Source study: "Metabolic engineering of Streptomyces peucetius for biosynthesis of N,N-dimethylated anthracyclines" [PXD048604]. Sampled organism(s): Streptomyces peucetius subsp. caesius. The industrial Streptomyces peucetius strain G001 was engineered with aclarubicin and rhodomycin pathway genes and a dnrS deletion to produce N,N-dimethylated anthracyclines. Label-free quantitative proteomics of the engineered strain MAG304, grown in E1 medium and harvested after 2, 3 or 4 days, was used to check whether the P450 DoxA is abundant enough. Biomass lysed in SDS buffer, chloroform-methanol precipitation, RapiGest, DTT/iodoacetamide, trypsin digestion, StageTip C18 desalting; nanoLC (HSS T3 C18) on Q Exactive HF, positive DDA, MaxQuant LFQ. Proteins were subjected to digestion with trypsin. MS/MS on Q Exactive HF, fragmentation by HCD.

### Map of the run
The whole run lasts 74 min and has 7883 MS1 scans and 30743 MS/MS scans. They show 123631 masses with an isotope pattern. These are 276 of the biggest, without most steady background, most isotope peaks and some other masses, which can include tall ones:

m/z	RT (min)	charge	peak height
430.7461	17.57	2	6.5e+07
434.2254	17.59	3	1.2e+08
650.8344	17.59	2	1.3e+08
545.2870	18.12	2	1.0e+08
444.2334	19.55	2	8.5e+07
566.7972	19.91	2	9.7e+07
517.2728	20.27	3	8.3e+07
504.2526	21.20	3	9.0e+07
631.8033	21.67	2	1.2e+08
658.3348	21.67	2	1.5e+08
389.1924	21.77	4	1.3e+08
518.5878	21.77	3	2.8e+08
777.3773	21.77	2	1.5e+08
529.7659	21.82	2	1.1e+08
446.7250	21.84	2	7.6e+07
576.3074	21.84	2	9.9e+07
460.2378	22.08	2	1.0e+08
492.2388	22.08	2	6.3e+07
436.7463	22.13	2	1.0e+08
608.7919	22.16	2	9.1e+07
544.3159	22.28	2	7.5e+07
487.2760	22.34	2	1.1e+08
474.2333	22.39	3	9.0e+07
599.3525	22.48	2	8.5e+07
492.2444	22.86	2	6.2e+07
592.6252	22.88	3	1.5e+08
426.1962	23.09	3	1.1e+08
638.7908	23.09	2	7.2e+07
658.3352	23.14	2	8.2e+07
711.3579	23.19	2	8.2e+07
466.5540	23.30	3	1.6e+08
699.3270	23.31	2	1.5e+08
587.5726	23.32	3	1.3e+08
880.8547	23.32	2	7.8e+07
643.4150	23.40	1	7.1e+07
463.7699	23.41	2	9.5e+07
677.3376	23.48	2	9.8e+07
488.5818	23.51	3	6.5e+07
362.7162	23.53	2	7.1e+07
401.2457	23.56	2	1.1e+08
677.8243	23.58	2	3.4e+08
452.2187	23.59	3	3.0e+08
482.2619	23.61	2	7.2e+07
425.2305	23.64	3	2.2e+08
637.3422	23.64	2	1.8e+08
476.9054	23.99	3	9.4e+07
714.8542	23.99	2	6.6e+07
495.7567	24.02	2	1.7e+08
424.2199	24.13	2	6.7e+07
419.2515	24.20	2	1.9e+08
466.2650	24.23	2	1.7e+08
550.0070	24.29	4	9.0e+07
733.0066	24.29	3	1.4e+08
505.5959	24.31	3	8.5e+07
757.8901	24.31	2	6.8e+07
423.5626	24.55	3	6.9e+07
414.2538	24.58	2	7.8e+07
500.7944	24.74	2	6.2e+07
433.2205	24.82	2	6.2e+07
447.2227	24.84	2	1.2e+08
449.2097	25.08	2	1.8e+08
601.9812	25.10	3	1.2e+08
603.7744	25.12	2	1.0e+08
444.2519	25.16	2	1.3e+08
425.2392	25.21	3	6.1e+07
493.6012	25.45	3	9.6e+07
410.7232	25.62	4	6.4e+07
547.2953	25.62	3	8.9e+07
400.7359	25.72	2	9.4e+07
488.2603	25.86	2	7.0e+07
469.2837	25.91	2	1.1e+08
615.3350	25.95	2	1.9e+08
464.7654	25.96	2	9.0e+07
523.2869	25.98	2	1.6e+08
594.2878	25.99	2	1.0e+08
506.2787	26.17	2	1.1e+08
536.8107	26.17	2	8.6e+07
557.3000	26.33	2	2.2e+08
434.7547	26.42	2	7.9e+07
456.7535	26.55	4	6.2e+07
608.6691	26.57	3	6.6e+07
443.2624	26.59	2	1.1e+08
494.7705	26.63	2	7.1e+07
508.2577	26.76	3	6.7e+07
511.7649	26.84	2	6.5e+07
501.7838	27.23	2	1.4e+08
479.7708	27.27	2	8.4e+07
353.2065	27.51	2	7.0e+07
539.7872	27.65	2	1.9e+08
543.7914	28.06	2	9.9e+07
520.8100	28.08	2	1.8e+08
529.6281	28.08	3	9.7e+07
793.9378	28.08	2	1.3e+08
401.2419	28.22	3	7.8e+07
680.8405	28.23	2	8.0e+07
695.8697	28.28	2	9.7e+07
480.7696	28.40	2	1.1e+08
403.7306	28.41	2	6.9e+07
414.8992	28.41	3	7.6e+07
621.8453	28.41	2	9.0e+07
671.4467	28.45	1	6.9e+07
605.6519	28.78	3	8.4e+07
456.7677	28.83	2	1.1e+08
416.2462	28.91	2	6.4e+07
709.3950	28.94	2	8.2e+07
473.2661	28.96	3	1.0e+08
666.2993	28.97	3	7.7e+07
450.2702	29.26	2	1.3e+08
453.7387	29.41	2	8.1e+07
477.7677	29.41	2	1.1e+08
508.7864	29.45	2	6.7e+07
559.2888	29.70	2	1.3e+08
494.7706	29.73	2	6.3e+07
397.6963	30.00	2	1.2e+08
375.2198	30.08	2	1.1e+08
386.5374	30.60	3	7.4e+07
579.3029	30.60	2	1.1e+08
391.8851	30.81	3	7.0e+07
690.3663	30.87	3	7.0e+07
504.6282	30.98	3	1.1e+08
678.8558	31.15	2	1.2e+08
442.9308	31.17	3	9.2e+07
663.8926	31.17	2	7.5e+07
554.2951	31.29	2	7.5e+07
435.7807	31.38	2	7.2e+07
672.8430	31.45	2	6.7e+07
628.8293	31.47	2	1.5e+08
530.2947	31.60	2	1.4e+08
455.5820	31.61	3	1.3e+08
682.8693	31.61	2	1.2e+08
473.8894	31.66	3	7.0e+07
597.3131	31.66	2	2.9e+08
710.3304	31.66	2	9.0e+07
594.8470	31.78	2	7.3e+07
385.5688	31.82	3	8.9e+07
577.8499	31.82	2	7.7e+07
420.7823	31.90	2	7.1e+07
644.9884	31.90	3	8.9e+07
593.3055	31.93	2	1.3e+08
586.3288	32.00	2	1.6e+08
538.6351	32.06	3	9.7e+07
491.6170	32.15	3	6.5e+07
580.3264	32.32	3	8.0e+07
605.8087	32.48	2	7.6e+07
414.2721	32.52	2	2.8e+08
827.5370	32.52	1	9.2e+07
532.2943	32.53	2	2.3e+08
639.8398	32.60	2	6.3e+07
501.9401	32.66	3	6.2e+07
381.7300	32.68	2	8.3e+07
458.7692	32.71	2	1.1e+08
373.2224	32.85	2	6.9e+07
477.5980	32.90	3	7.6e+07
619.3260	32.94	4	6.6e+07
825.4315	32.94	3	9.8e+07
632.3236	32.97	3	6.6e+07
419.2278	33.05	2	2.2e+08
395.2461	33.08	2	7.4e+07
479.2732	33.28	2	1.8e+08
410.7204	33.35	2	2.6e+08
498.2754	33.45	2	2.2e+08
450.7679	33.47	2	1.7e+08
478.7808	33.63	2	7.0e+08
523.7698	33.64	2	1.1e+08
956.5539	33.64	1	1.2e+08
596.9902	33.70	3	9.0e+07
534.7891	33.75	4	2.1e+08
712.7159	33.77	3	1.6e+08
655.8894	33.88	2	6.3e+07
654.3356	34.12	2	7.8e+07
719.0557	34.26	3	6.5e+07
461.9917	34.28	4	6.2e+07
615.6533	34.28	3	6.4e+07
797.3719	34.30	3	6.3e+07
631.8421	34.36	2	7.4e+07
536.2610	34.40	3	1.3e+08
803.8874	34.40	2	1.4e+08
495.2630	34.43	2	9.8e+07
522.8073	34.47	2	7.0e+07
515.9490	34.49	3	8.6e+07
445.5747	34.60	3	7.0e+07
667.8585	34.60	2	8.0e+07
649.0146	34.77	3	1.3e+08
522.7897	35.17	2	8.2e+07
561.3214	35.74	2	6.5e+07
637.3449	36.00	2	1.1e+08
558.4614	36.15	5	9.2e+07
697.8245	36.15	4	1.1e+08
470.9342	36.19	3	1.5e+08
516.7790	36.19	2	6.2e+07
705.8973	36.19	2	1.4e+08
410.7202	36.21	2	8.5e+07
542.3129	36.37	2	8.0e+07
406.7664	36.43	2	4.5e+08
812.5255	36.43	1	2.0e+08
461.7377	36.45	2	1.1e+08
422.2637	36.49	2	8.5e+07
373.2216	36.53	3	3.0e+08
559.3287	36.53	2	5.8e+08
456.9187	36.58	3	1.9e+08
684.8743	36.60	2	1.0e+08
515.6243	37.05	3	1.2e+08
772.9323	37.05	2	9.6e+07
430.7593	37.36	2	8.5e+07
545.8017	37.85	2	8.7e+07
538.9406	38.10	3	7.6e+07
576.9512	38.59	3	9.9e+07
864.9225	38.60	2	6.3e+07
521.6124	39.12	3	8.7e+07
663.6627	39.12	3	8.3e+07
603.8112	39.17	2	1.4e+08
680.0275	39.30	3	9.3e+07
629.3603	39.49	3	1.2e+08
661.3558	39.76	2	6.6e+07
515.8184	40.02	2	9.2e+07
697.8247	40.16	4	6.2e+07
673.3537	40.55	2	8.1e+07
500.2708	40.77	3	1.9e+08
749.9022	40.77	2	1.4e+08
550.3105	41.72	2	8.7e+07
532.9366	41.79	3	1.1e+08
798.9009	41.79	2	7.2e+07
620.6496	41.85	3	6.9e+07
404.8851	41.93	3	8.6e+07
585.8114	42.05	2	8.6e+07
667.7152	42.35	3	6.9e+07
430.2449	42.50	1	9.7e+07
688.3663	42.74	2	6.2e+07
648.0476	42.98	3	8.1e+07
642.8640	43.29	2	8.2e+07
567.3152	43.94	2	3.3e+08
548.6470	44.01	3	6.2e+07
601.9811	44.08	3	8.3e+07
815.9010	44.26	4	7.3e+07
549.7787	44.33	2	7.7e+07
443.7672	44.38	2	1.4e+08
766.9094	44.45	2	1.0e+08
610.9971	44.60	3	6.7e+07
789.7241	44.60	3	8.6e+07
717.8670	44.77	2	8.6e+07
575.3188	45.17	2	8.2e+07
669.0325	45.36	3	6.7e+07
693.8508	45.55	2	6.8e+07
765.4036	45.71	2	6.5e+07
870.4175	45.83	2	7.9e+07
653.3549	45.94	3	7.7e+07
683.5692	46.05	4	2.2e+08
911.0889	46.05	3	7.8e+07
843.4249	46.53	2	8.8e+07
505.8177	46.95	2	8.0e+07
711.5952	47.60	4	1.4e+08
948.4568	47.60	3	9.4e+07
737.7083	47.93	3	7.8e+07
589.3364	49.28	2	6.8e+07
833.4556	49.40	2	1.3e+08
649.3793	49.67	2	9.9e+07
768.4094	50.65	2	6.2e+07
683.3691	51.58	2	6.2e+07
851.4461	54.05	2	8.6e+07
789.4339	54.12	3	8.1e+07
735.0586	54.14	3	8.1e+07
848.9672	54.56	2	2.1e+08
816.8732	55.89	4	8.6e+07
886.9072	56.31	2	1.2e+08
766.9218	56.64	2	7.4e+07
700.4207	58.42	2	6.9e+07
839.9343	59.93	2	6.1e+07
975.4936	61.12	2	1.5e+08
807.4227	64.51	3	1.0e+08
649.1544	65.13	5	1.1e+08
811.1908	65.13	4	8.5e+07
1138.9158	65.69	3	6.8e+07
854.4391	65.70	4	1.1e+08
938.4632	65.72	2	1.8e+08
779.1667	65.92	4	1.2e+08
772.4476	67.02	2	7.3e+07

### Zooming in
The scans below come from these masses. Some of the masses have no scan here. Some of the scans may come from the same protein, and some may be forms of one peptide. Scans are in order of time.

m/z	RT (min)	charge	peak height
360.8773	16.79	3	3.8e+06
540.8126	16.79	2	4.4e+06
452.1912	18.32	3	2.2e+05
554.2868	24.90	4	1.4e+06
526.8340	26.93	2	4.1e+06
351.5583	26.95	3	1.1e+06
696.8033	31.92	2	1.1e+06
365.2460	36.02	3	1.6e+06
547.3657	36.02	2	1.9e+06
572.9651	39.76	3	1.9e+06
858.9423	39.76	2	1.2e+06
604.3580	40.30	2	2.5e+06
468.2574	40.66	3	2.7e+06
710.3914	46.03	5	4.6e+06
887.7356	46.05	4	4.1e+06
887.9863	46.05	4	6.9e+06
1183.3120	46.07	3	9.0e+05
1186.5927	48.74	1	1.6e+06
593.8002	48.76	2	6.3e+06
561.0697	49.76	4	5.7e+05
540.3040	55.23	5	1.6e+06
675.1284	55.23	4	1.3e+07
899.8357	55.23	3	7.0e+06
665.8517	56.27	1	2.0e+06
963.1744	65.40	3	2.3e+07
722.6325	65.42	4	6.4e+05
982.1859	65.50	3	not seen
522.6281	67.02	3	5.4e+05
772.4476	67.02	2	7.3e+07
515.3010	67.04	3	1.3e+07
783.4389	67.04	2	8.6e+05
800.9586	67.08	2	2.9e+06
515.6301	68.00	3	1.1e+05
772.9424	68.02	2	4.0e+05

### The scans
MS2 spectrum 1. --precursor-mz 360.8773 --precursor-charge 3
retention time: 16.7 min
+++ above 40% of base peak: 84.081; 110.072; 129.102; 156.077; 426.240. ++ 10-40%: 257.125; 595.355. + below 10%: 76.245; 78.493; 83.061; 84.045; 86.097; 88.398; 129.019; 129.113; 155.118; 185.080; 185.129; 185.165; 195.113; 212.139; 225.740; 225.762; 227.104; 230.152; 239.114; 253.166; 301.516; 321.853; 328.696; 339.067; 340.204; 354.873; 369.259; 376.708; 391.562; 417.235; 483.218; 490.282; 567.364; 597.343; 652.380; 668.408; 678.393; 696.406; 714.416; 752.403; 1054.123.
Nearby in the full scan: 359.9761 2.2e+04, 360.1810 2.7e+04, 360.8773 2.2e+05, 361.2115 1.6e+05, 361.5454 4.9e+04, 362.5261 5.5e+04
Peak identities:
* 84.045 = E-18 immonium
* 84.081 = K-17 immonium
* 86.097 = L/I immonium
* 110.072 = H immonium
* 129.113 = R immonium
* 156.077 = y1
* 212.139 = b2-18
* 227.104 = int. PE
* 230.152 = b2
* 239.114 = y2-18
* 257.125 = y2
* 354.873 = parent-18^3+
* 369.259 = int. VLR
* 376.708 = y6^2+
* 417.235 = y7-18^2+
* 426.240 = y7^2+
* 483.218 = y4
* 490.282 = y8^2+
* 752.403 = y6
Hits:
#1 TKVLRPETH (99%)
From: Small ribosomal subunit protein bS6 (rpsF, A0ABY6IBE3)

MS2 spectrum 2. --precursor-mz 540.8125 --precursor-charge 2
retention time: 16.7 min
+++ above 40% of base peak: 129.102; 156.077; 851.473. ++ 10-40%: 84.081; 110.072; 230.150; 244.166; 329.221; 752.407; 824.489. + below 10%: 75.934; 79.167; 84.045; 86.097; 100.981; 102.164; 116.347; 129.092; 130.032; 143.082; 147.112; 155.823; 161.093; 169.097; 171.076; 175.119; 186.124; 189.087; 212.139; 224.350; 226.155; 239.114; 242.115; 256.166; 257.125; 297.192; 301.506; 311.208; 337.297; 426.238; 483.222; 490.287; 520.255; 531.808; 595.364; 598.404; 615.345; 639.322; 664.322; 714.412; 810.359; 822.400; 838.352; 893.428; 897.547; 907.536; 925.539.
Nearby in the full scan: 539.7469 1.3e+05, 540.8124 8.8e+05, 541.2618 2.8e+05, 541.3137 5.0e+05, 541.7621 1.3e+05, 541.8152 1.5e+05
The same neutral mass as scan 1, in a different charge state and at about the same time. Shared peaks include scan 1's b2, y1, y2, y4, y6, y7^2+ and y8^2+.
Peak identities:
* 84.045 = E-18 immonium
* 84.081 = K-17 immonium
* 86.097 = L/I immonium
* 110.072 = H immonium
* 156.077 = y1
* 212.139 = b2-18
* 230.150 = b2
* 239.114 = y2-18
* 242.115 = y4^2+
* 257.125 = y2
* 311.208 = b3-18
* 329.221 = b3
* 426.238 = y7^2+
* 483.222 = y4
* 490.287 = y8^2+
* 531.808 = parent-18^2+
* 598.404 = b5
* 639.322 = y5
* 752.407 = y6
* 824.489 = b7
* 851.473 = y7
* 897.547 = a8
* 907.536 = b8-18
* 925.539 = b8
Hits:
#1 TKVLRPETH (99%)
From: Small ribosomal subunit protein bS6 (rpsF, A0ABY6IBE3)

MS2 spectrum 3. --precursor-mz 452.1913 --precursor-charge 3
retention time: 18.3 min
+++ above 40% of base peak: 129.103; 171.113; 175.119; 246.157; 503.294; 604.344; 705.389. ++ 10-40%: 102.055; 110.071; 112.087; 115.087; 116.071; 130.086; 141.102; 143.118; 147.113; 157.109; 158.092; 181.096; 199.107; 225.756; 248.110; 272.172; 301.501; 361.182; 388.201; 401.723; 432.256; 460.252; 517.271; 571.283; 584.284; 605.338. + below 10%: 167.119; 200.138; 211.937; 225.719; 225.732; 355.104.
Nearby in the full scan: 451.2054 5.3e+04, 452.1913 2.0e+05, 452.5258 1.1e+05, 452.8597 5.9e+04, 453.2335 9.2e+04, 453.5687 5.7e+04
Peak identities: no ion series assigned
Hits: not identified

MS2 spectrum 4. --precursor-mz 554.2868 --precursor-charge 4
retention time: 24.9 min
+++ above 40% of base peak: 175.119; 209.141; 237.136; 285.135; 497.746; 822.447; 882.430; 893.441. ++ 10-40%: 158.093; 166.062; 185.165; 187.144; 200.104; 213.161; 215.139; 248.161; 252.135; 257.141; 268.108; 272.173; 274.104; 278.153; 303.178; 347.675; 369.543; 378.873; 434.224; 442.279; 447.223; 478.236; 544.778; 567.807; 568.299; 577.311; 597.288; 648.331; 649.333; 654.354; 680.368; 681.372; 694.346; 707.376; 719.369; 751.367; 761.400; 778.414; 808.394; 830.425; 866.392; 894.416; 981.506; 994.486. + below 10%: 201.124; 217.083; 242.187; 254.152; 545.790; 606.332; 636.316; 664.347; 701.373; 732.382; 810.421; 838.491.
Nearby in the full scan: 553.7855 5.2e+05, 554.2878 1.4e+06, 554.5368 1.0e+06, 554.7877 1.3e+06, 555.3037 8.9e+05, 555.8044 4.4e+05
Peak identities:
* 209.141 = a2
* 237.136 = b2
* 248.161 = y2
* 274.104 = int. TDG
* 347.675 = y6^2+
* 378.873 = b11^3+
* 434.224 = y4
* 567.807 = b11^2+
* 597.288 = y5
* 694.346 = y6
* 732.382 = b14^2+
* 751.367 = y7
* 866.392 = y8
* 882.430 = b17-17^2+
Hits:
#1 HVTSGKDGRPVITDGPYGETK (90%)

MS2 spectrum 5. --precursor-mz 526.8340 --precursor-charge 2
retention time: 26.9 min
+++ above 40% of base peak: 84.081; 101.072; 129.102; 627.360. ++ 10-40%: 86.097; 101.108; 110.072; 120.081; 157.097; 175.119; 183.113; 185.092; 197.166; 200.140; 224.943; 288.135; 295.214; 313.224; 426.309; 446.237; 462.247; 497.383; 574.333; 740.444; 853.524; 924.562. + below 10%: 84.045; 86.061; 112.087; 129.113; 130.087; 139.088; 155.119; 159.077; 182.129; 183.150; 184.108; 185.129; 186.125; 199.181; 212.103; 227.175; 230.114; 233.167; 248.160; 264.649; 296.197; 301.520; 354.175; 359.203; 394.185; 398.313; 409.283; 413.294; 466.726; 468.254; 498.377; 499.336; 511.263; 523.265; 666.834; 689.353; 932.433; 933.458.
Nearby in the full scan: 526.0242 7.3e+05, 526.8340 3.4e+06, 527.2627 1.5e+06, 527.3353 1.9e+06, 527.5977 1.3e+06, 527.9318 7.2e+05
Peak identities:
* 84.081 = K-17 immonium
* 86.097 = L/I immonium
* 101.108 = a1
* 112.087 = R-17 immonium
* 129.113 = R immonium
* 175.119 = y1
* 182.129 = b2-18
* 183.113 = b2-17
* 200.140 = b2
* 212.103 = int. PGG
* 264.649 = y6^2+
* 295.214 = b3-18
* 296.197 = b3-17
* 313.224 = b3
* 398.313 = a4
* 409.283 = b4-17
* 426.309 = b4
* 511.263 = y6-17
* 627.360 = y7
* 740.444 = y8
* 853.524 = y9
* 924.562 = y10
Hits:
#1 KALIVPGGAAR (99%)

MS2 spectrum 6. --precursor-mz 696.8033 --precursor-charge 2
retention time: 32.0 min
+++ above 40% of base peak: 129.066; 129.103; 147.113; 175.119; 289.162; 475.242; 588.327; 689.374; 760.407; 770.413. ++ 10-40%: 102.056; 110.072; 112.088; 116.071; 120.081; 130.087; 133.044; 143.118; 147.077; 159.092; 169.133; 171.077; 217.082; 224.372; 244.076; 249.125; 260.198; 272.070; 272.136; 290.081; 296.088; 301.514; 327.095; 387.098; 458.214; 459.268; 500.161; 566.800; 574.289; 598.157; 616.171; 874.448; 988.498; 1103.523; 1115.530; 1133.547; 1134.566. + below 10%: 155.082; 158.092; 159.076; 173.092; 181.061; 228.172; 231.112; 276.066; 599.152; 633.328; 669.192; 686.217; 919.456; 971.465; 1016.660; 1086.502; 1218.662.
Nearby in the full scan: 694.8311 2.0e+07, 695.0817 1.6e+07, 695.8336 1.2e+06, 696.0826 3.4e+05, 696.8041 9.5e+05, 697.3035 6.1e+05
Peak identities:
* 102.056 = a1
* 112.088 = R-17 immonium
* 133.044 = C(cam) immonium
* 155.082 = int. AT-18
* 158.092 = y1-17
* 159.092 = W immonium
* 173.092 = int. AT
* 175.119 = y1
* 272.070 = b2-18
* 272.136 = y2-17
* 276.066 = int. C[Carbamidomethyl]D
* 289.162 = y2
* 290.081 = b2
* 387.098 = b3-18
* 458.214 = y3-17
* 475.242 = y3
* 588.327 = y4
* 616.171 = b5-17
* 686.217 = b6-18
* 689.374 = y5
* 760.407 = y6
* 874.448 = y7
* 971.465 = y8-17
* 988.498 = y8
* 1086.502 = y9-17
* 1103.523 = y9
Hits:
#1 EC[Carbamidomethyl]DNNATIWNR (99%)
From: DUF3662 and FHA domain-containing protein (OGH68_18790, A0ABY6I8J5)

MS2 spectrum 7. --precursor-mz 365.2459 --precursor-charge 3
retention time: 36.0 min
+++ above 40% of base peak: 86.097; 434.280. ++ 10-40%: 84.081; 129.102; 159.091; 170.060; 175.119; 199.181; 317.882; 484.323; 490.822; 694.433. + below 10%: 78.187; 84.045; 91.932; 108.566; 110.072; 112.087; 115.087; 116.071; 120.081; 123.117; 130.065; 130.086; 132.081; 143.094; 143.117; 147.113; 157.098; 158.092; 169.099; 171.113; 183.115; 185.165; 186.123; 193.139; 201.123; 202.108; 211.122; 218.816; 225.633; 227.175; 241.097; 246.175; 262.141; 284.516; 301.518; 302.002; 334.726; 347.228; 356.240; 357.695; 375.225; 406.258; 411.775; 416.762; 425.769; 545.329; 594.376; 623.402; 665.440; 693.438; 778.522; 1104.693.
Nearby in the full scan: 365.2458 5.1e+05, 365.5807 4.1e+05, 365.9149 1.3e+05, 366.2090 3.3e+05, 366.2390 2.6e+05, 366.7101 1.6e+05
Peak identities:
* 86.097 = L/I immonium
* 112.087 = R-17 immonium
* 129.102 = int. GV-28
* 143.117 = int. LG-28
* 157.098 = int. GV
* 158.092 = y1-17
* 171.113 = int. LG
* 175.119 = y1
* 199.181 = a2
* 227.175 = b2
* 425.769 = y8-17^2+
* 434.280 = y8^2+
* 484.323 = y4
* 490.822 = y9^2+
* 623.402 = y5-17
* 694.433 = y6-17
Hits:
#1 LLGVARPIVR (90%)

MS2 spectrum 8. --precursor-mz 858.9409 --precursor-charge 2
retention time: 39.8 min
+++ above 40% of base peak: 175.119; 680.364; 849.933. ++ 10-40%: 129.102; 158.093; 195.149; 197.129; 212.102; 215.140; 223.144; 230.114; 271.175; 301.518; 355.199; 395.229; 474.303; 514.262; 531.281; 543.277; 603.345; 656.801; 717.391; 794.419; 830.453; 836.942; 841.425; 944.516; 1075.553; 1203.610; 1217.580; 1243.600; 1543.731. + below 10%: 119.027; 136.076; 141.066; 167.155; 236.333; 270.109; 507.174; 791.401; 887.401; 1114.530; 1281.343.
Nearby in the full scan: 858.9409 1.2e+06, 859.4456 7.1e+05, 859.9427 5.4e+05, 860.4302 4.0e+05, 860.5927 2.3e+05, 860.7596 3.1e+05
Peak identities:
* 158.093 = y1-17
* 175.119 = y1
* 215.140 = a2
* 271.175 = y2-17
* 474.303 = y4
* 514.262 = b4
* 603.345 = y5
* 656.801 = b11-18^2+
* 680.364 = y11^2+
* 717.391 = y6
* 794.419 = y13^2+
* 849.933 = parent-18^2+
* 887.401 = b7
* 944.516 = y8
* 1075.553 = y9
* 1114.530 = b9
* 1203.610 = y10
Hits:
#1 ELDRQMNLNESVLR (99%)
From: Small ribosomal subunit protein bS6 (rpsF, A0ABY6IBE3)

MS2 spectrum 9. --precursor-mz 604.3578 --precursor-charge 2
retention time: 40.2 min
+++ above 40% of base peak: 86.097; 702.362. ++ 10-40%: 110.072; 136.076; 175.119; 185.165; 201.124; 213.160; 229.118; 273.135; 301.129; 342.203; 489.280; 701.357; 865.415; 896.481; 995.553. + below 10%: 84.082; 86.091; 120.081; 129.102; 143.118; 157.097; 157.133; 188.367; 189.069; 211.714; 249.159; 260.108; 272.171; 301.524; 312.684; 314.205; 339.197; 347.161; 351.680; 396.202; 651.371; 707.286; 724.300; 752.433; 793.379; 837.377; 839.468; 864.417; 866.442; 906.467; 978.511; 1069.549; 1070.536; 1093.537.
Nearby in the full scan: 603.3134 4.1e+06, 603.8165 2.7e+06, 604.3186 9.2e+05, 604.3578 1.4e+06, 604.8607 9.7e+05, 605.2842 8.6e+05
Peak identities:
* 86.097 = L/I immonium
* 129.102 = int. VG-28
* 136.076 = Y immonium
* 157.097 = int. VG
* 175.119 = y1
* 185.165 = a2
* 213.160 = b2
* 314.205 = int. TIV
* 489.280 = y9-18^2+
* 651.371 = y5
* 752.433 = y6
* 839.468 = y7
* 896.481 = y8
* 978.511 = y9-17
* 995.553 = y9
Hits:
#1 IVVGSTTIVYR (99%)
From: DUF3662 and FHA domain-containing protein (OGH68_18790, A0ABY6I8J5)

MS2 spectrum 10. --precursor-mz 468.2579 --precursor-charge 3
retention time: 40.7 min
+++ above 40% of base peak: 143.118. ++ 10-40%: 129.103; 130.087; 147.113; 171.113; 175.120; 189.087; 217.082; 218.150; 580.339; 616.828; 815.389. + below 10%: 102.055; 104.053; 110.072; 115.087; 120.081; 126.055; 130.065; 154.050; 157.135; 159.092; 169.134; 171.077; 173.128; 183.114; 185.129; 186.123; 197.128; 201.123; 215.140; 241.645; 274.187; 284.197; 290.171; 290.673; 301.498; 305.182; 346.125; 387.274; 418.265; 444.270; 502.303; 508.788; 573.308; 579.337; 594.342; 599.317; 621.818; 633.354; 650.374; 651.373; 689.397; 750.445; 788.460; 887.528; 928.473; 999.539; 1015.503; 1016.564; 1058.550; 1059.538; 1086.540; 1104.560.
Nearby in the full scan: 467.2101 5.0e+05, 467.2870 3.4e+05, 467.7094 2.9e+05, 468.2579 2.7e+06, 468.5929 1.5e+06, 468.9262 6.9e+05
Peak identities:
* 102.055 = E immonium
* 129.103 = y1-18
* 130.087 = y1-17
* 143.118 = a2
* 147.113 = y1
* 171.113 = b2
* 189.087 = int. SE-28
* 201.123 = y2-17
* 217.082 = int. SE
* 218.150 = y2
* 305.182 = y3
* 346.125 = int. SEE
* 418.265 = y4
* 444.270 = y8^2+
* 508.788 = y9^2+
* 573.308 = y10^2+
* 616.828 = y11^2+
* 689.397 = y6
* 788.460 = y7
* 887.528 = y8
* 999.539 = y9-17
* 1016.564 = y9
Hits:
#1 GLSEEVVRDISAK (99%)

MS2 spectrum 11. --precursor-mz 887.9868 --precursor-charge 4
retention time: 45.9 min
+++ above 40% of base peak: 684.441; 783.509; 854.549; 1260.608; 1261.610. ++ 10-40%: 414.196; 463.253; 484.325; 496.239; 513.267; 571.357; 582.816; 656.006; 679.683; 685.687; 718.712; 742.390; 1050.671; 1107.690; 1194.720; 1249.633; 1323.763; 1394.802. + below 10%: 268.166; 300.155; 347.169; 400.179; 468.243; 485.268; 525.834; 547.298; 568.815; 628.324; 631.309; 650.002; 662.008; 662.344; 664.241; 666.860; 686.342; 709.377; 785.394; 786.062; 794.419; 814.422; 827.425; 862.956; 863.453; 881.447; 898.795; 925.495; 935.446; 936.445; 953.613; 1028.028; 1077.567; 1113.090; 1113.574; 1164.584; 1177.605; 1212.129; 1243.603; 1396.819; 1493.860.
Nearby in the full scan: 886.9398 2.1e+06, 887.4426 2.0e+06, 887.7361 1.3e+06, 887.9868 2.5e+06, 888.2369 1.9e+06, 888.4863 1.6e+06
Peak identities:
* 268.166 = int. PVA
* 300.155 = int. VAE
* 463.253 = b10^2+
* 484.325 = y4
* 525.834 = y10^2+
* 547.298 = b12^2+
* 571.357 = y5
* 582.816 = b13^2+
* 628.324 = b21^3+
* 662.008 = b22^3+
* 662.344 = b22^3+ iso1
* 666.860 = b15^2+
* 684.441 = y6
* 685.687 = b23^3+
* 718.712 = b24^3+
* 742.390 = b25^3+
* 783.509 = y7
* 794.419 = b18^2+
* 814.422 = b27^3+
* 854.549 = y8
* 862.956 = b19^2+
* 863.453 = b19^2+ iso1
* 898.795 = b30^3+
* 925.495 = b10
* 953.613 = y9
* 1028.028 = b23^2+
* 1050.671 = y10
* 1077.567 = b24^2+
* 1107.690 = y11
* 1113.090 = b25^2+
* 1177.605 = b26^2+
* 1194.720 = y12
* 1249.633 = b28^2+
* 1323.763 = y13
* 1394.802 = y14
* 1493.860 = y15
Hits:
#1 RRPASAGSAAPAAPAPASHGTTAVAESGPVAVISPLVR picked at isotope +1 (99%)

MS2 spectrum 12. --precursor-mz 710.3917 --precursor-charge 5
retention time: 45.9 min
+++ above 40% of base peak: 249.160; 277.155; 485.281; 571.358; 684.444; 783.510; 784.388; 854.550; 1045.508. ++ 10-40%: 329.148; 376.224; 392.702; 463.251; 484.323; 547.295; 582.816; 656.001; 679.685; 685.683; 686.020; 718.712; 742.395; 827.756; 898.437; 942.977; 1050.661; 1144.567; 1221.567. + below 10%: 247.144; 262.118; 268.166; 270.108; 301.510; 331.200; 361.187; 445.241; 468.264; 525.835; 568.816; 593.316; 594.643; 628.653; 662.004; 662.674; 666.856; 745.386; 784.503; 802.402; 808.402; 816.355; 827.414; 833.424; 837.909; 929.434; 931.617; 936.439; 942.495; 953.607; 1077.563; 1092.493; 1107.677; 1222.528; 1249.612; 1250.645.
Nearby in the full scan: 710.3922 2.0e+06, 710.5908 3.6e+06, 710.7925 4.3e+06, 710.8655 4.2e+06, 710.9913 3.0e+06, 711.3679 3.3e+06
Peak identities:
* 268.166 = int. PVA
* 463.251 = b10^2+
* 484.323 = y4
* 525.835 = y10^2+
* 547.295 = b12^2+
* 571.358 = y5
* 582.816 = b13^2+
* 594.643 = b20^3+
* 662.004 = b22^3+
* 666.856 = b15^2+
* 684.444 = y6
* 685.683 = b23^3+
* 686.020 = b23^3+ iso1
* 718.712 = b24^3+
* 742.395 = b25^3+
* 783.510 = y7
* 833.424 = b28^3+
* 854.550 = y8
* 953.607 = y9
* 1050.661 = y10
* 1077.563 = b24^2+
* 1107.677 = y11
* 1249.612 = b28^2+
Hits:
#1 RRPASAGSAAPAAPAPASHGTTAVAESGPVAVISPLVR (90%)

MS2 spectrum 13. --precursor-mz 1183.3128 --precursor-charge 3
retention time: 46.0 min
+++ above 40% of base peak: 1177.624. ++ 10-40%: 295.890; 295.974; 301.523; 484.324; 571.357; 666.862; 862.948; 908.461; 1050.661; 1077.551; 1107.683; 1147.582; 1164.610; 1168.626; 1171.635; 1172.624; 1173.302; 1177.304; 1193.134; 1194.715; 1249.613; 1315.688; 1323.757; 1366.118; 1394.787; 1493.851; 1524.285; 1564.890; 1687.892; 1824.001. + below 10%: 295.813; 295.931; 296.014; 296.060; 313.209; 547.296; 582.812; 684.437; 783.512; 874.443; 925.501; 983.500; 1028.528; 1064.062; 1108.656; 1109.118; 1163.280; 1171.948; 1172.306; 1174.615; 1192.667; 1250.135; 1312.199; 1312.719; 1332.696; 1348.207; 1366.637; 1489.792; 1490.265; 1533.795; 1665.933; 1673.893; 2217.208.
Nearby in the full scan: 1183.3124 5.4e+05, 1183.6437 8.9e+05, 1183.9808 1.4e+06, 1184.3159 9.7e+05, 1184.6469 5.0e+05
The same neutral mass as scan 12, at another charge and at about the same time. The peaks in common include that scan's b24^2+, b28^2+, y4, y5, y6, y7, y10 and y11.
Peak identities:
* 313.209 = b2
* 484.324 = y4
* 547.296 = b12^2+
* 571.357 = y5
* 582.812 = b13^2+
* 666.862 = b15^2+
* 684.437 = y6
* 783.512 = y7
* 862.948 = b19^2+
* 908.461 = b10-17
* 925.501 = b10
* 983.500 = b22-18^2+
* 1050.661 = y10
* 1077.551 = b24^2+
* 1107.683 = y11
* 1147.582 = b13-17
* 1164.610 = b13
* 1177.304 = parent-18^3+
* 1177.624 = b26^2+
* 1192.667 = y25^2+
* 1194.715 = y12
* 1249.613 = b28^2+
* 1312.199 = y28^2+
* 1315.688 = b15-17
* 1323.757 = y13
* 1332.696 = b15
* 1394.787 = y14
* 1493.851 = y15
* 1524.285 = b34-17^2+
* 1564.890 = y16
* 1665.933 = y17
* 1687.892 = y37-17^2+
* 1824.001 = y19
Hits:
#1 RRPASAGSAAPAAPAPASHGTTAVAESGPVAVISPLVR (90%)

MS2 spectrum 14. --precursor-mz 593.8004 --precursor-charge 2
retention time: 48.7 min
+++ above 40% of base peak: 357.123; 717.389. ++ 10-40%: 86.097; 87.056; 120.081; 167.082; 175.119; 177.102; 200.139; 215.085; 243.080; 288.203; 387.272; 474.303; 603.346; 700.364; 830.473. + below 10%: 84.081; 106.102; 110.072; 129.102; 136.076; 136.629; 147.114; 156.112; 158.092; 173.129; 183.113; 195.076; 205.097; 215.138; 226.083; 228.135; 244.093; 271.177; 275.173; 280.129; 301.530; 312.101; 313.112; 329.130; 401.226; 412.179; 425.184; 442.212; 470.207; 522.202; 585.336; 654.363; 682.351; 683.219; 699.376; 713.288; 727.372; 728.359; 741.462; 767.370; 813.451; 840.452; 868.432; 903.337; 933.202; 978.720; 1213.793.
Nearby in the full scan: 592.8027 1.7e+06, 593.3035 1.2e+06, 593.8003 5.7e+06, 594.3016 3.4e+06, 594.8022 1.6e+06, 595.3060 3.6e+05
Compared with scan 8, this peptide measures about 530.28 Da lighter. Shared peaks include scan 8's y1, y4, y5 and y6. Shifted by that mass: that scan's b7 to 357.123 (b3 here).
Peak identities:
* 86.097 = L/I immonium
* 87.056 = N immonium
* 158.092 = y1-17
* 175.119 = y1
* 200.139 = int. NL-28
* 215.085 = a2
* 226.083 = int. NE-18
* 228.135 = int. NL
* 243.080 = b2
* 244.093 = int. NE
* 271.177 = y2-17
* 288.203 = y2
* 329.130 = a3
* 357.123 = b3
* 387.272 = y3
* 442.212 = a4
* 470.207 = b4
* 474.303 = y4
* 585.336 = y5-18
* 603.346 = y5
* 699.376 = y6-18
* 700.364 = y6-17
* 713.288 = b6
* 717.389 = y6
* 813.451 = y7-17
* 830.473 = y7
Hits:
#1 [Gln->pyro-Glu]-QMNLNESVLR (99%)
From: Small ribosomal subunit protein bS6 (rpsF, A0ABY6IBE3)

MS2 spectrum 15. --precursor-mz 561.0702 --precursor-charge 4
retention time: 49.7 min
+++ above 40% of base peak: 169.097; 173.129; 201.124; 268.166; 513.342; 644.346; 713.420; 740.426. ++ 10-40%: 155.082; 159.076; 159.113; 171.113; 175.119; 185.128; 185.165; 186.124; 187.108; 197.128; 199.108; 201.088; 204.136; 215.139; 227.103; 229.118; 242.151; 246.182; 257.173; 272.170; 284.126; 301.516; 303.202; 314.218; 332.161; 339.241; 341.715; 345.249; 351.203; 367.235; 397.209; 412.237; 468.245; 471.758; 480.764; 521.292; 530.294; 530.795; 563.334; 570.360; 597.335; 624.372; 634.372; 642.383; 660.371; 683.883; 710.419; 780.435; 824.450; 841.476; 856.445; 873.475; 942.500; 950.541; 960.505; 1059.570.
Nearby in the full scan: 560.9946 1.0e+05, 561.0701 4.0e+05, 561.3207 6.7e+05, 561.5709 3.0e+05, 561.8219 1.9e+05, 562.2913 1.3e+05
Peak identities:
* 159.113 = int. SV-28
* 169.097 = int. PA
* 171.113 = int. GI
* 173.129 = y3^2+
* 187.108 = int. SV
* 199.108 = int. PE-28
* 201.088 = int. AE
* 201.124 = int. ID-28
* 227.103 = int. PE
* 229.118 = int. ID
* 242.151 = int. LQ
* 246.182 = y2
* 257.173 = y5^2+
* 268.166 = int. PAV
* 284.126 = int. PEG
* 314.218 = b2
* 345.249 = y3
* 367.235 = int. PAVV
* 397.209 = int. PEGI
* 412.237 = y8-18^2+
* 471.758 = b8-18^2+
* 480.764 = b8^2+
* 513.342 = y5
* 521.292 = b9-18^2+
* 530.294 = b9^2+
* 597.335 = b5
* 624.372 = y6-18
* 642.383 = y6
* 644.346 = b11^2+
* 710.419 = b6
* 713.420 = y7
* 824.450 = y8-17
* 841.476 = y8
* 856.445 = b7-17
* 873.475 = b7
* 942.500 = b8-18
* 960.505 = b8
* 1059.570 = b9
Hits:
#1 K[Carbamidomethyl]KPEGIYSVIDLQAEPAVVK (60%)
#2 [Carbamidomethyl]-KKPEGIYSVIDLQAEPAVVK (25%)
#3 KK[Carbamidomethyl]PEGIYSVIDLQAEPAVVK (5%)
These differ only in where the modification sits.
From: Small ribosomal subunit protein bS6 (rpsF, A0ABY6IBE3)

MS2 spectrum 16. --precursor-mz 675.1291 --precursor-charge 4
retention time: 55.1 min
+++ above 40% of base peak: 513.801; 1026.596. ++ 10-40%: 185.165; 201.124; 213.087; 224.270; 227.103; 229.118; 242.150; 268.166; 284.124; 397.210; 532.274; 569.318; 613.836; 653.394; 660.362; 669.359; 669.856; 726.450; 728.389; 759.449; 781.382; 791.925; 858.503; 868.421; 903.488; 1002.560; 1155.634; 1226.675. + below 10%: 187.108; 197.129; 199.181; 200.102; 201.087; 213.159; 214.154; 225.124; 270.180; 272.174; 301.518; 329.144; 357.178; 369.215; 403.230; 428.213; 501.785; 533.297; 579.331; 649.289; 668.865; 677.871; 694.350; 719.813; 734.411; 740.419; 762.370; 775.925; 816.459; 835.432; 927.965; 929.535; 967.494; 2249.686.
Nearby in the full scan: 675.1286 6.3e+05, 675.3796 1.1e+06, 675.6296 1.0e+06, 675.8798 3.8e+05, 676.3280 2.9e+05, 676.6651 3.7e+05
Peak identities:
* 185.165 = int. VI-28
* 187.108 = int. SV
* 200.102 = int. QA
* 201.087 = int. AE
* 201.124 = int. ID-28
* 213.159 = int. VI
* 227.103 = int. PE
* 229.118 = int. ID
* 242.150 = b4^2+
* 268.166 = int. PAV
* 270.180 = int. AVV
* 284.124 = int. PEG
* 329.144 = int. QAE
* 357.178 = int. DLQ
* 397.210 = int. PEGI
* 403.230 = y3
* 428.213 = int. DLQA
* 501.785 = b9^2+
* 513.801 = y9^2+
* 532.274 = y4
* 569.318 = y10-18^2+
* 613.836 = y11^2+
* 653.394 = b6
* 660.362 = y5
* 668.865 = y12-18^2+
* 669.359 = y12-17^2+
* 669.856 = y12-17^2+ iso1
* 677.871 = y12^2+
* 734.411 = y13^2+
* 791.925 = y14^2+
* 816.459 = b7
* 858.503 = y7
* 903.488 = b8
* 929.535 = y8
* 1002.560 = b9
* 1026.596 = y9
* 1155.634 = y10
* 1226.675 = y11
Hits:
#1 KKPEGIYSVIDLQAEPAVVKELDR (99%)
From: Small ribosomal subunit protein bS6 (rpsF, A0ABY6IBE3)

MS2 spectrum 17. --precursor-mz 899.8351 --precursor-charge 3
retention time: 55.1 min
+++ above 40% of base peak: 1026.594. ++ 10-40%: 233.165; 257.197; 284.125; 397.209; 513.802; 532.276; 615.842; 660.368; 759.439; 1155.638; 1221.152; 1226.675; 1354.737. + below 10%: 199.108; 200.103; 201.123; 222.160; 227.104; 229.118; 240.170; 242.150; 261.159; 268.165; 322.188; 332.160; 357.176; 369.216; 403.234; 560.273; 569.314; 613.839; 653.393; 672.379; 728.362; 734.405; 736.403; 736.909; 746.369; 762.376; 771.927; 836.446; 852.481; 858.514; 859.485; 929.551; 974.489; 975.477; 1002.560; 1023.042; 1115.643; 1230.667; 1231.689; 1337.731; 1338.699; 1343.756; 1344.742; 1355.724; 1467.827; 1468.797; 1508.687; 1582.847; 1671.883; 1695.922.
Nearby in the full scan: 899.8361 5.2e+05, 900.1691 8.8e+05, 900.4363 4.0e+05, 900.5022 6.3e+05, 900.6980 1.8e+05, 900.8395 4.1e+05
The same neutral mass as scan 16, at another charge and at about the same time. Shared peaks include that scan's y7, y8, y9, y9^2+, y10, y11, y11^2+ and y13^2+.
Peak identities:
* 199.108 = int. PE-28
* 200.103 = int. QA
* 201.123 = int. ID-28
* 227.104 = int. PE
* 229.118 = int. ID
* 240.170 = b2-17
* 242.150 = b4^2+
* 257.197 = b2
* 268.165 = int. PAV
* 284.125 = int. PEG
* 357.176 = int. DLQ
* 397.209 = int. PEGI
* 403.234 = y3
* 513.802 = y9^2+
* 532.276 = y4
* 560.273 = int. PEGIY
* 569.314 = y10-18^2+
* 613.839 = y11^2+
* 615.842 = b11^2+
* 653.393 = b6
* 660.368 = y5
* 672.379 = b12^2+
* 734.405 = y13^2+
* 736.403 = b13^2+
* 736.909 = b13^2+ iso1
* 759.439 = y6
* 771.927 = b14^2+
* 836.446 = b15^2+
* 858.514 = y7
* 929.551 = y8
* 1002.560 = b9
* 1023.042 = y18^2+
* 1026.594 = y9
* 1115.643 = b10
* 1155.638 = y10
* 1221.152 = y22^2+
* 1226.675 = y11
* 1230.667 = b11
* 1337.731 = y12-17
* 1343.756 = b12
* 1354.737 = y12
* 1467.827 = y13
* 1582.847 = y14
* 1671.883 = b15
* 1695.922 = y15
Hits:
#1 KKPEGIYSVIDLQAEPAVVKELDR (99%)
From: Small ribosomal subunit protein bS6 (rpsF, A0ABY6IBE3)

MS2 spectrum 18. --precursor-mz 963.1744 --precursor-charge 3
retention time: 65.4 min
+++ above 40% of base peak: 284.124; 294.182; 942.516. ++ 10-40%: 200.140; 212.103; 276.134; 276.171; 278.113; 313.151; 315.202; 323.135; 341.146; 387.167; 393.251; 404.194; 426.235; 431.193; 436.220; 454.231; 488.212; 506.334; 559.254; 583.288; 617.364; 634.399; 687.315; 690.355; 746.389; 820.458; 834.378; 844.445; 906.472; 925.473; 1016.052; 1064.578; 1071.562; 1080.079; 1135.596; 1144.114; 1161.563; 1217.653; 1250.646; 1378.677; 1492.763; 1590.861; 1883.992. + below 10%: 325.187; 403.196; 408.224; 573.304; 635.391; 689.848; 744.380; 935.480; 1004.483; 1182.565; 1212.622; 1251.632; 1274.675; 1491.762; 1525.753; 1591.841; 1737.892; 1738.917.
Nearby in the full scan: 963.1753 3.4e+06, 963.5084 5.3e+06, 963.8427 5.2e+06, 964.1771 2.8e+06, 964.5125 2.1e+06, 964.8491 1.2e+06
Peak identities:
* 212.103 = int. GPG
* 276.134 = int. FQ
* 276.171 = y2-18
* 284.124 = int. PGE
* 294.182 = y2
* 325.187 = b4
* 341.146 = int. GPGE
* 393.251 = y3
* 404.194 = int. FQQ
* 426.235 = a5
* 431.193 = int. PGEF
* 436.220 = b5-18
* 454.231 = b5
* 506.334 = y4
* 559.254 = int. PGEFQ
* 583.288 = b6-18
* 617.364 = y5-17
* 634.399 = y5
* 687.315 = int. PGEFQQ
* 820.458 = y7
* 844.445 = y15^2+
* 906.472 = y24^3+
* 925.473 = y25^3+
* 935.480 = y8
* 942.516 = y17^2+
* 1004.483 = b9
* 1016.052 = y18^2+
* 1071.562 = y19-17^2+
* 1080.079 = y19^2+
* 1135.596 = y20-17^2+
* 1144.114 = y20^2+
* 1161.563 = y10
* 1217.653 = y21^2+
* 1274.675 = y11
Hits:
#1 IGPGEFQQFPVSLGRLPEDADQLVFK (99%)

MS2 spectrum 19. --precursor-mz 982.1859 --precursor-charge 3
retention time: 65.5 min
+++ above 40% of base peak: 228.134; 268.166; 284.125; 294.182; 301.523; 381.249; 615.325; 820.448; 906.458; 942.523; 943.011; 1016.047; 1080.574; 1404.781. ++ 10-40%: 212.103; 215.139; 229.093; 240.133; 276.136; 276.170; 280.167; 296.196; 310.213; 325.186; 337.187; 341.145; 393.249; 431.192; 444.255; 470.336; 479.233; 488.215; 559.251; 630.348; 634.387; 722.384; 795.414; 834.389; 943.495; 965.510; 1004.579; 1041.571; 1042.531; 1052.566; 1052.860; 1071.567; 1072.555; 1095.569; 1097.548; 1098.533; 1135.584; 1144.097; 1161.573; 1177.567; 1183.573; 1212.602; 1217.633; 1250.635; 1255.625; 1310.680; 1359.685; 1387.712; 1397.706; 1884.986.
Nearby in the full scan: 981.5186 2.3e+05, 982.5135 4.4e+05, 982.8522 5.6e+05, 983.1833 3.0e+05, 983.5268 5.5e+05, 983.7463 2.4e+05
Peak identities:
* 212.103 = int. GPG
* 228.134 = b2
* 276.170 = y2-18
* 284.125 = int. PGE
* 294.182 = y2
* 325.186 = b3
* 341.145 = int. GPGE
* 393.249 = y3
* 431.192 = int. PGEF
* 559.251 = int. PGEFQ
* 634.387 = y5
* 820.448 = y7
* 942.523 = y17^2+
* 1016.047 = y18^2+
* 1071.567 = y19-17^2+
* 1135.584 = y20-17^2+
* 1144.097 = y20^2+
* 1161.573 = y10
* 1217.633 = y21^2+
* 1310.680 = y23^2+
* 1387.712 = y25^2+
Hits:
#1 [Carbamidomethyl]-IGPGEFQQFPVSLGRLPEDADQLVFK (35%)

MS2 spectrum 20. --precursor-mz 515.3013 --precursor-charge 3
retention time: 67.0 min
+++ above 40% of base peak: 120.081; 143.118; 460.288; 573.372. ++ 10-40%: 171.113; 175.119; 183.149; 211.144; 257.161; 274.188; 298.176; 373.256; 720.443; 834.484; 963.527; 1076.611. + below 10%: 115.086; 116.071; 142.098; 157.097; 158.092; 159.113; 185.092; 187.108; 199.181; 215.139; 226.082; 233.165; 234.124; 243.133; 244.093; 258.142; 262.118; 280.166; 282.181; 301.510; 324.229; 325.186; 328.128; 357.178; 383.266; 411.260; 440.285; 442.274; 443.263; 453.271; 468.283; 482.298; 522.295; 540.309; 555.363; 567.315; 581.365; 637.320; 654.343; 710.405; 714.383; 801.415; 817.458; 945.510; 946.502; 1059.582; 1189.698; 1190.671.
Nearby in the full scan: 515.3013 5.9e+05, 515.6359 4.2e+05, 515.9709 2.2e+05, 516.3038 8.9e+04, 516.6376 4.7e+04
Peak identities:
* 120.081 = F immonium
* 143.118 = a2
* 157.097 = int. SP-28
* 158.092 = y1-17
* 159.113 = int. VS-28
* 171.113 = b2
* 175.119 = y1
* 183.149 = int. PL-28
* 185.092 = int. SP
* 187.108 = int. VS
* 211.144 = int. PL
* 215.139 = int. IE-28
* 226.082 = int. EN-18
* 234.124 = int. NF-28
* 243.133 = int. IE
* 244.093 = int. EN
* 257.161 = y2-17
* 258.142 = b3
* 262.118 = int. NF
* 274.188 = y2
* 280.166 = int. SPL-18
* 298.176 = int. SPL
* 324.229 = int. PLI
* 357.178 = int. IEN
* 373.256 = y3
* 411.260 = int. SPLI
* 440.285 = a5
* 442.274 = y4-18
* 443.263 = y4-17
* 453.271 = int. PLIE
* 460.288 = y4
* 468.283 = b5
* 555.363 = y5-18
* 567.315 = int. PLIEN
* 573.372 = y5
* 581.365 = b6
* 710.405 = b7
* 714.383 = int. PLIENF
* 720.443 = y6
* 817.458 = y7-17
* 834.484 = y7
* 945.510 = y8-18
* 946.502 = y8-17
* 963.527 = y8
* 1059.582 = y9-17
* 1076.611 = y9
* 1189.698 = y10
Hits:
#1 AVSPLIENFLSVVR (99%)
From: Small ribosomal subunit protein bS6 (rpsF, A0ABY6IBE3)

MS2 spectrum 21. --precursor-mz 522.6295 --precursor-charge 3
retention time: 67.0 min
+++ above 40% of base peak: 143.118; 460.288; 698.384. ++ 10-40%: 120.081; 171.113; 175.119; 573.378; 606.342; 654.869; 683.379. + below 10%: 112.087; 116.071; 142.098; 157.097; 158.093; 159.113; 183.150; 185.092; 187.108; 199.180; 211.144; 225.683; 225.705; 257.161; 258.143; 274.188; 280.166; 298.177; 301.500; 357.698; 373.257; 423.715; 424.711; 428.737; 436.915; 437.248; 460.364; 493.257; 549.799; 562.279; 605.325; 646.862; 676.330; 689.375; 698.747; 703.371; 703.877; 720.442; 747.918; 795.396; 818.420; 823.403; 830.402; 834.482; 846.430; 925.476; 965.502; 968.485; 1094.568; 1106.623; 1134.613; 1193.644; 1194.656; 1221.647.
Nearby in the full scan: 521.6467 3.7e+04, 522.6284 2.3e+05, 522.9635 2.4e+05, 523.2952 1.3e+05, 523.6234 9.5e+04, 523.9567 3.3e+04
Compared with scan 20, this peptide measures about 21.98 Da heavier. Shared peaks include scan 20's b3, y1, y2, y3, y4, y5, y6 and y7.
Peak identities:
* 112.087 = R-17 immonium
* 120.081 = F immonium
* 143.118 = a2
* 157.097 = int. SP-28
* 158.093 = y1-17
* 159.113 = int. VS-28
* 171.113 = b2
* 175.119 = y1
* 183.150 = int. PL-28
* 185.092 = int. SP
* 187.108 = int. VS
* 211.144 = int. PL
* 257.161 = y2-17
* 258.143 = b3
* 274.188 = y2
* 280.166 = int. SPL-18
* 298.177 = int. SPL
* 373.257 = y3
* 436.915 = y11^3+
* 437.248 = y11^3+ iso1
* 460.288 = y4
* 493.257 = y8^2+
* 549.799 = y9^2+
* 573.378 = y5
* 606.342 = y10^2+
* 654.869 = y11^2+
* 689.375 = y12-18^2+
* 698.384 = y12^2+
* 720.442 = y6
* 747.918 = y13^2+
* 834.482 = y7
* 846.430 = b8
* 968.485 = y8-17
* 1194.656 = y10-17
Hits:
#1 AVSPLIENFLSVVR + a sodium ion in place of a proton (+21.982 Da) (site open) (90%)
From: Small ribosomal subunit protein bS6 (rpsF, A0ABY6IBE3)

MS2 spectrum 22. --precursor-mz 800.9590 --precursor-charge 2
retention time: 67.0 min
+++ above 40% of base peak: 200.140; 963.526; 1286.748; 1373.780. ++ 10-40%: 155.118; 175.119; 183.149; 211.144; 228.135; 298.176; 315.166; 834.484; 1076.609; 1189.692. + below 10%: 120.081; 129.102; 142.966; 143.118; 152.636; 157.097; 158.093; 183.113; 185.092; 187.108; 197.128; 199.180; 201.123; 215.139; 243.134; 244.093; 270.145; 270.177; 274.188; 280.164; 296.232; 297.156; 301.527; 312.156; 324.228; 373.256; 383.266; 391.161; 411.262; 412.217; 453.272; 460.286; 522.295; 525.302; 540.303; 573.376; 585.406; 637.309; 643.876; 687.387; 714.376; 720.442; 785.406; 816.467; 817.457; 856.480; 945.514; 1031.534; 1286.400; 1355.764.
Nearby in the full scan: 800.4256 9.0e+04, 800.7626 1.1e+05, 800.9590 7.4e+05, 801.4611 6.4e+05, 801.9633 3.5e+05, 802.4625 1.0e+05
Against scan 20, this peptide measures about 57.02 Da heavier. Shared peaks include scan 20's y3, y4, y5, y6, y7, y8, y9 and y10. Moved by the same mass: scan 20's b2 to 228.135, b3 to 315.166, b5 to 525.302.
Peak identities:
* 120.081 = F immonium
* 157.097 = int. SP-28
* 158.093 = y1-17
* 175.119 = y1
* 183.113 = int. LS-18
* 183.149 = int. PL-28
* 185.092 = int. SP
* 187.108 = int. VS
* 200.140 = a2
* 201.123 = int. LS
* 211.144 = int. PL
* 215.139 = int. IE-28
* 228.135 = b2
* 243.134 = int. IE
* 244.093 = int. EN
* 274.188 = y2
* 280.164 = int. SPL-18
* 297.156 = b3-18
* 298.176 = int. SPL
* 315.166 = b3
* 324.228 = int. PLI
* 373.256 = y3
* 391.161 = int. ENF
* 411.262 = int. SPLI
* 412.217 = b4
* 453.272 = int. PLIE
* 460.286 = y4
* 525.302 = b5
* 573.376 = y5
* 643.876 = y11^2+
* 687.387 = y12^2+
* 720.442 = y6
* 816.467 = y7-18
* 817.457 = y7-17
* 834.484 = y7
* 945.514 = y8-18
* 963.526 = y8
* 1076.609 = y9
* 1189.692 = y10
* 1286.748 = y11
* 1355.764 = y12-18
* 1373.780 = y12
Hits:
#1 [Carbamidomethyl]-AVSPLIENFLSVVR (60%)
From: Small ribosomal subunit protein bS6 (rpsF, A0ABY6IBE3), if the peptide is right

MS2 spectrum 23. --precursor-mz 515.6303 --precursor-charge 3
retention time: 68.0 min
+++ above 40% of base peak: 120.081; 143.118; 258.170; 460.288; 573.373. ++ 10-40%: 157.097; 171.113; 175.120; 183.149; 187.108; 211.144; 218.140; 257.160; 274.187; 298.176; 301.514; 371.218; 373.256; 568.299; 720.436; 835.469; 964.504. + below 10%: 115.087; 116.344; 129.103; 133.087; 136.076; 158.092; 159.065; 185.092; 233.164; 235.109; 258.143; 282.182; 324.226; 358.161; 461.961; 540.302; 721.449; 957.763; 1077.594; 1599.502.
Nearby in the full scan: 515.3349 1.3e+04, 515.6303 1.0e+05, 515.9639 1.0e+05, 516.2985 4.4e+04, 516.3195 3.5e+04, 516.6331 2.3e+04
Against scan 20, this peptide measures about 0.99 Da heavier. Recurring here: that scan's b2, b3, y1, y2, y3, y4, y5 and y6. Shifted by that mass: scan 20's y7 to 835.469, y8 to 964.504, y9 to 1077.594.
Peak identities:
* 120.081 = F immonium
* 143.118 = a2
* 157.097 = int. SP-28
* 158.092 = y1-17
* 171.113 = b2
* 175.120 = y1
* 183.149 = int. PL-28
* 185.092 = int. SP
* 187.108 = int. VS
* 211.144 = int. PL
* 257.160 = y2-17
* 258.143 = b3
* 274.187 = y2
* 298.176 = int. SPL
* 324.226 = int. PLI
* 358.161 = int. IEN[Deamidated]
* 373.256 = y3
* 460.288 = y4
* 568.299 = int. PLIEN[Deamidated]
* 573.373 = y5
* 720.436 = y6
* 835.469 = y7
* 964.504 = y8
* 1077.594 = y9
Hits:
#1 AVSPLIEN[Deamidated]FLSVVR (99%)
From: Small ribosomal subunit protein bS6 (rpsF, A0ABY6IBE3)

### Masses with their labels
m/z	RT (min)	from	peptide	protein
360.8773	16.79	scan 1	TKVLRPETH	rpsF
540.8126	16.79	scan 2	TKVLRPETH	rpsF
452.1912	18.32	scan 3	no label	-
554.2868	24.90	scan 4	HVTSGKDGRPVITDGPYGETK	-
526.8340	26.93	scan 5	KALIVPGGAAR	-
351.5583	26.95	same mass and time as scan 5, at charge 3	KALIVPGGAAR	-
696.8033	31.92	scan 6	EC[Carbamidomethyl]DNNATIWNR	DUF3662 and FHA domain-containing protein (A0ABY6I8J5)
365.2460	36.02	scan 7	LLGVARPIVR	-
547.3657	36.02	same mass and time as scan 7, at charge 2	LLGVARPIVR	-
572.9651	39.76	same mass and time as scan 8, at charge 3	ELDRQMNLNESVLR	rpsF
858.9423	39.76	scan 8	ELDRQMNLNESVLR	rpsF
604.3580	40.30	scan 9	IVVGSTTIVYR	DUF3662 and FHA domain-containing protein (A0ABY6I8J5)
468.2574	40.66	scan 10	GLSEEVVRDISAK	-
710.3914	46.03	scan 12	RRPASAGSAAPAAPAPASHGTTAVAESGPVAVISPLVR	-
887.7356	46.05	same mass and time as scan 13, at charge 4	RRPASAGSAAPAAPAPASHGTTAVAESGPVAVISPLVR	-
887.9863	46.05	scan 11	RRPASAGSAAPAAPAPASHGTTAVAESGPVAVISPLVR picked at isotope +1	-
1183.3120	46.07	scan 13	RRPASAGSAAPAAPAPASHGTTAVAESGPVAVISPLVR	-
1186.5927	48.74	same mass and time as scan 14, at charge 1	[Gln->pyro-Glu]-QMNLNESVLR	rpsF
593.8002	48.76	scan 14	[Gln->pyro-Glu]-QMNLNESVLR	rpsF
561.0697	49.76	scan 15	K[Carbamidomethyl]KPEGIYSVIDLQAEPAVVK (site uncertain)	rpsF
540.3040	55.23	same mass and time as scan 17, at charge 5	KKPEGIYSVIDLQAEPAVVKELDR	rpsF
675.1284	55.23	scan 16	KKPEGIYSVIDLQAEPAVVKELDR	rpsF
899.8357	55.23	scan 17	KKPEGIYSVIDLQAEPAVVKELDR	rpsF
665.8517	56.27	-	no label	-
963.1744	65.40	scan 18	IGPGEFQQFPVSLGRLPEDADQLVFK	-
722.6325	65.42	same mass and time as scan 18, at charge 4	IGPGEFQQFPVSLGRLPEDADQLVFK	-
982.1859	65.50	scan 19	[Carbamidomethyl]-IGPGEFQQFPVSLGRLPEDADQLVFK (only a guess)	-
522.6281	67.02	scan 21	AVSPLIENFLSVVR plus a sodium ion in place of a proton (+21.982 Da), site not determined	rpsF
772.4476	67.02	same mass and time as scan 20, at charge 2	AVSPLIENFLSVVR	rpsF
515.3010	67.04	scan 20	AVSPLIENFLSVVR	rpsF
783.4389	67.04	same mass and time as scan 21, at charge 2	AVSPLIENFLSVVR plus a sodium ion in place of a proton (+21.982 Da), site not determined	rpsF
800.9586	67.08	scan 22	[Carbamidomethyl]-AVSPLIENFLSVVR (uncertain)	rpsF, if the peptide is right
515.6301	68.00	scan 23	AVSPLIEN[Deamidated]FLSVVR	rpsF
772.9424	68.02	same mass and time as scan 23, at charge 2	AVSPLIEN[Deamidated]FLSVVR	rpsF

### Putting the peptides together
- Scans 1, 2, 8, 14, 15, 16, 17, 20, 21 and 23: 6 peptides of Small ribosomal subunit protein bS6 (rpsF, A0ABY6IBE3). These scans cover residues 18-31 and 54-96 of its 96 residues. Scan 22 may belong here too.
- Scans 6 and 9: 2 peptides of DUF3662 and FHA domain-containing protein (OGH68_18790, A0ABY6I8J5). These scans cover residues 39-49 and 275-285 of its 289 residues.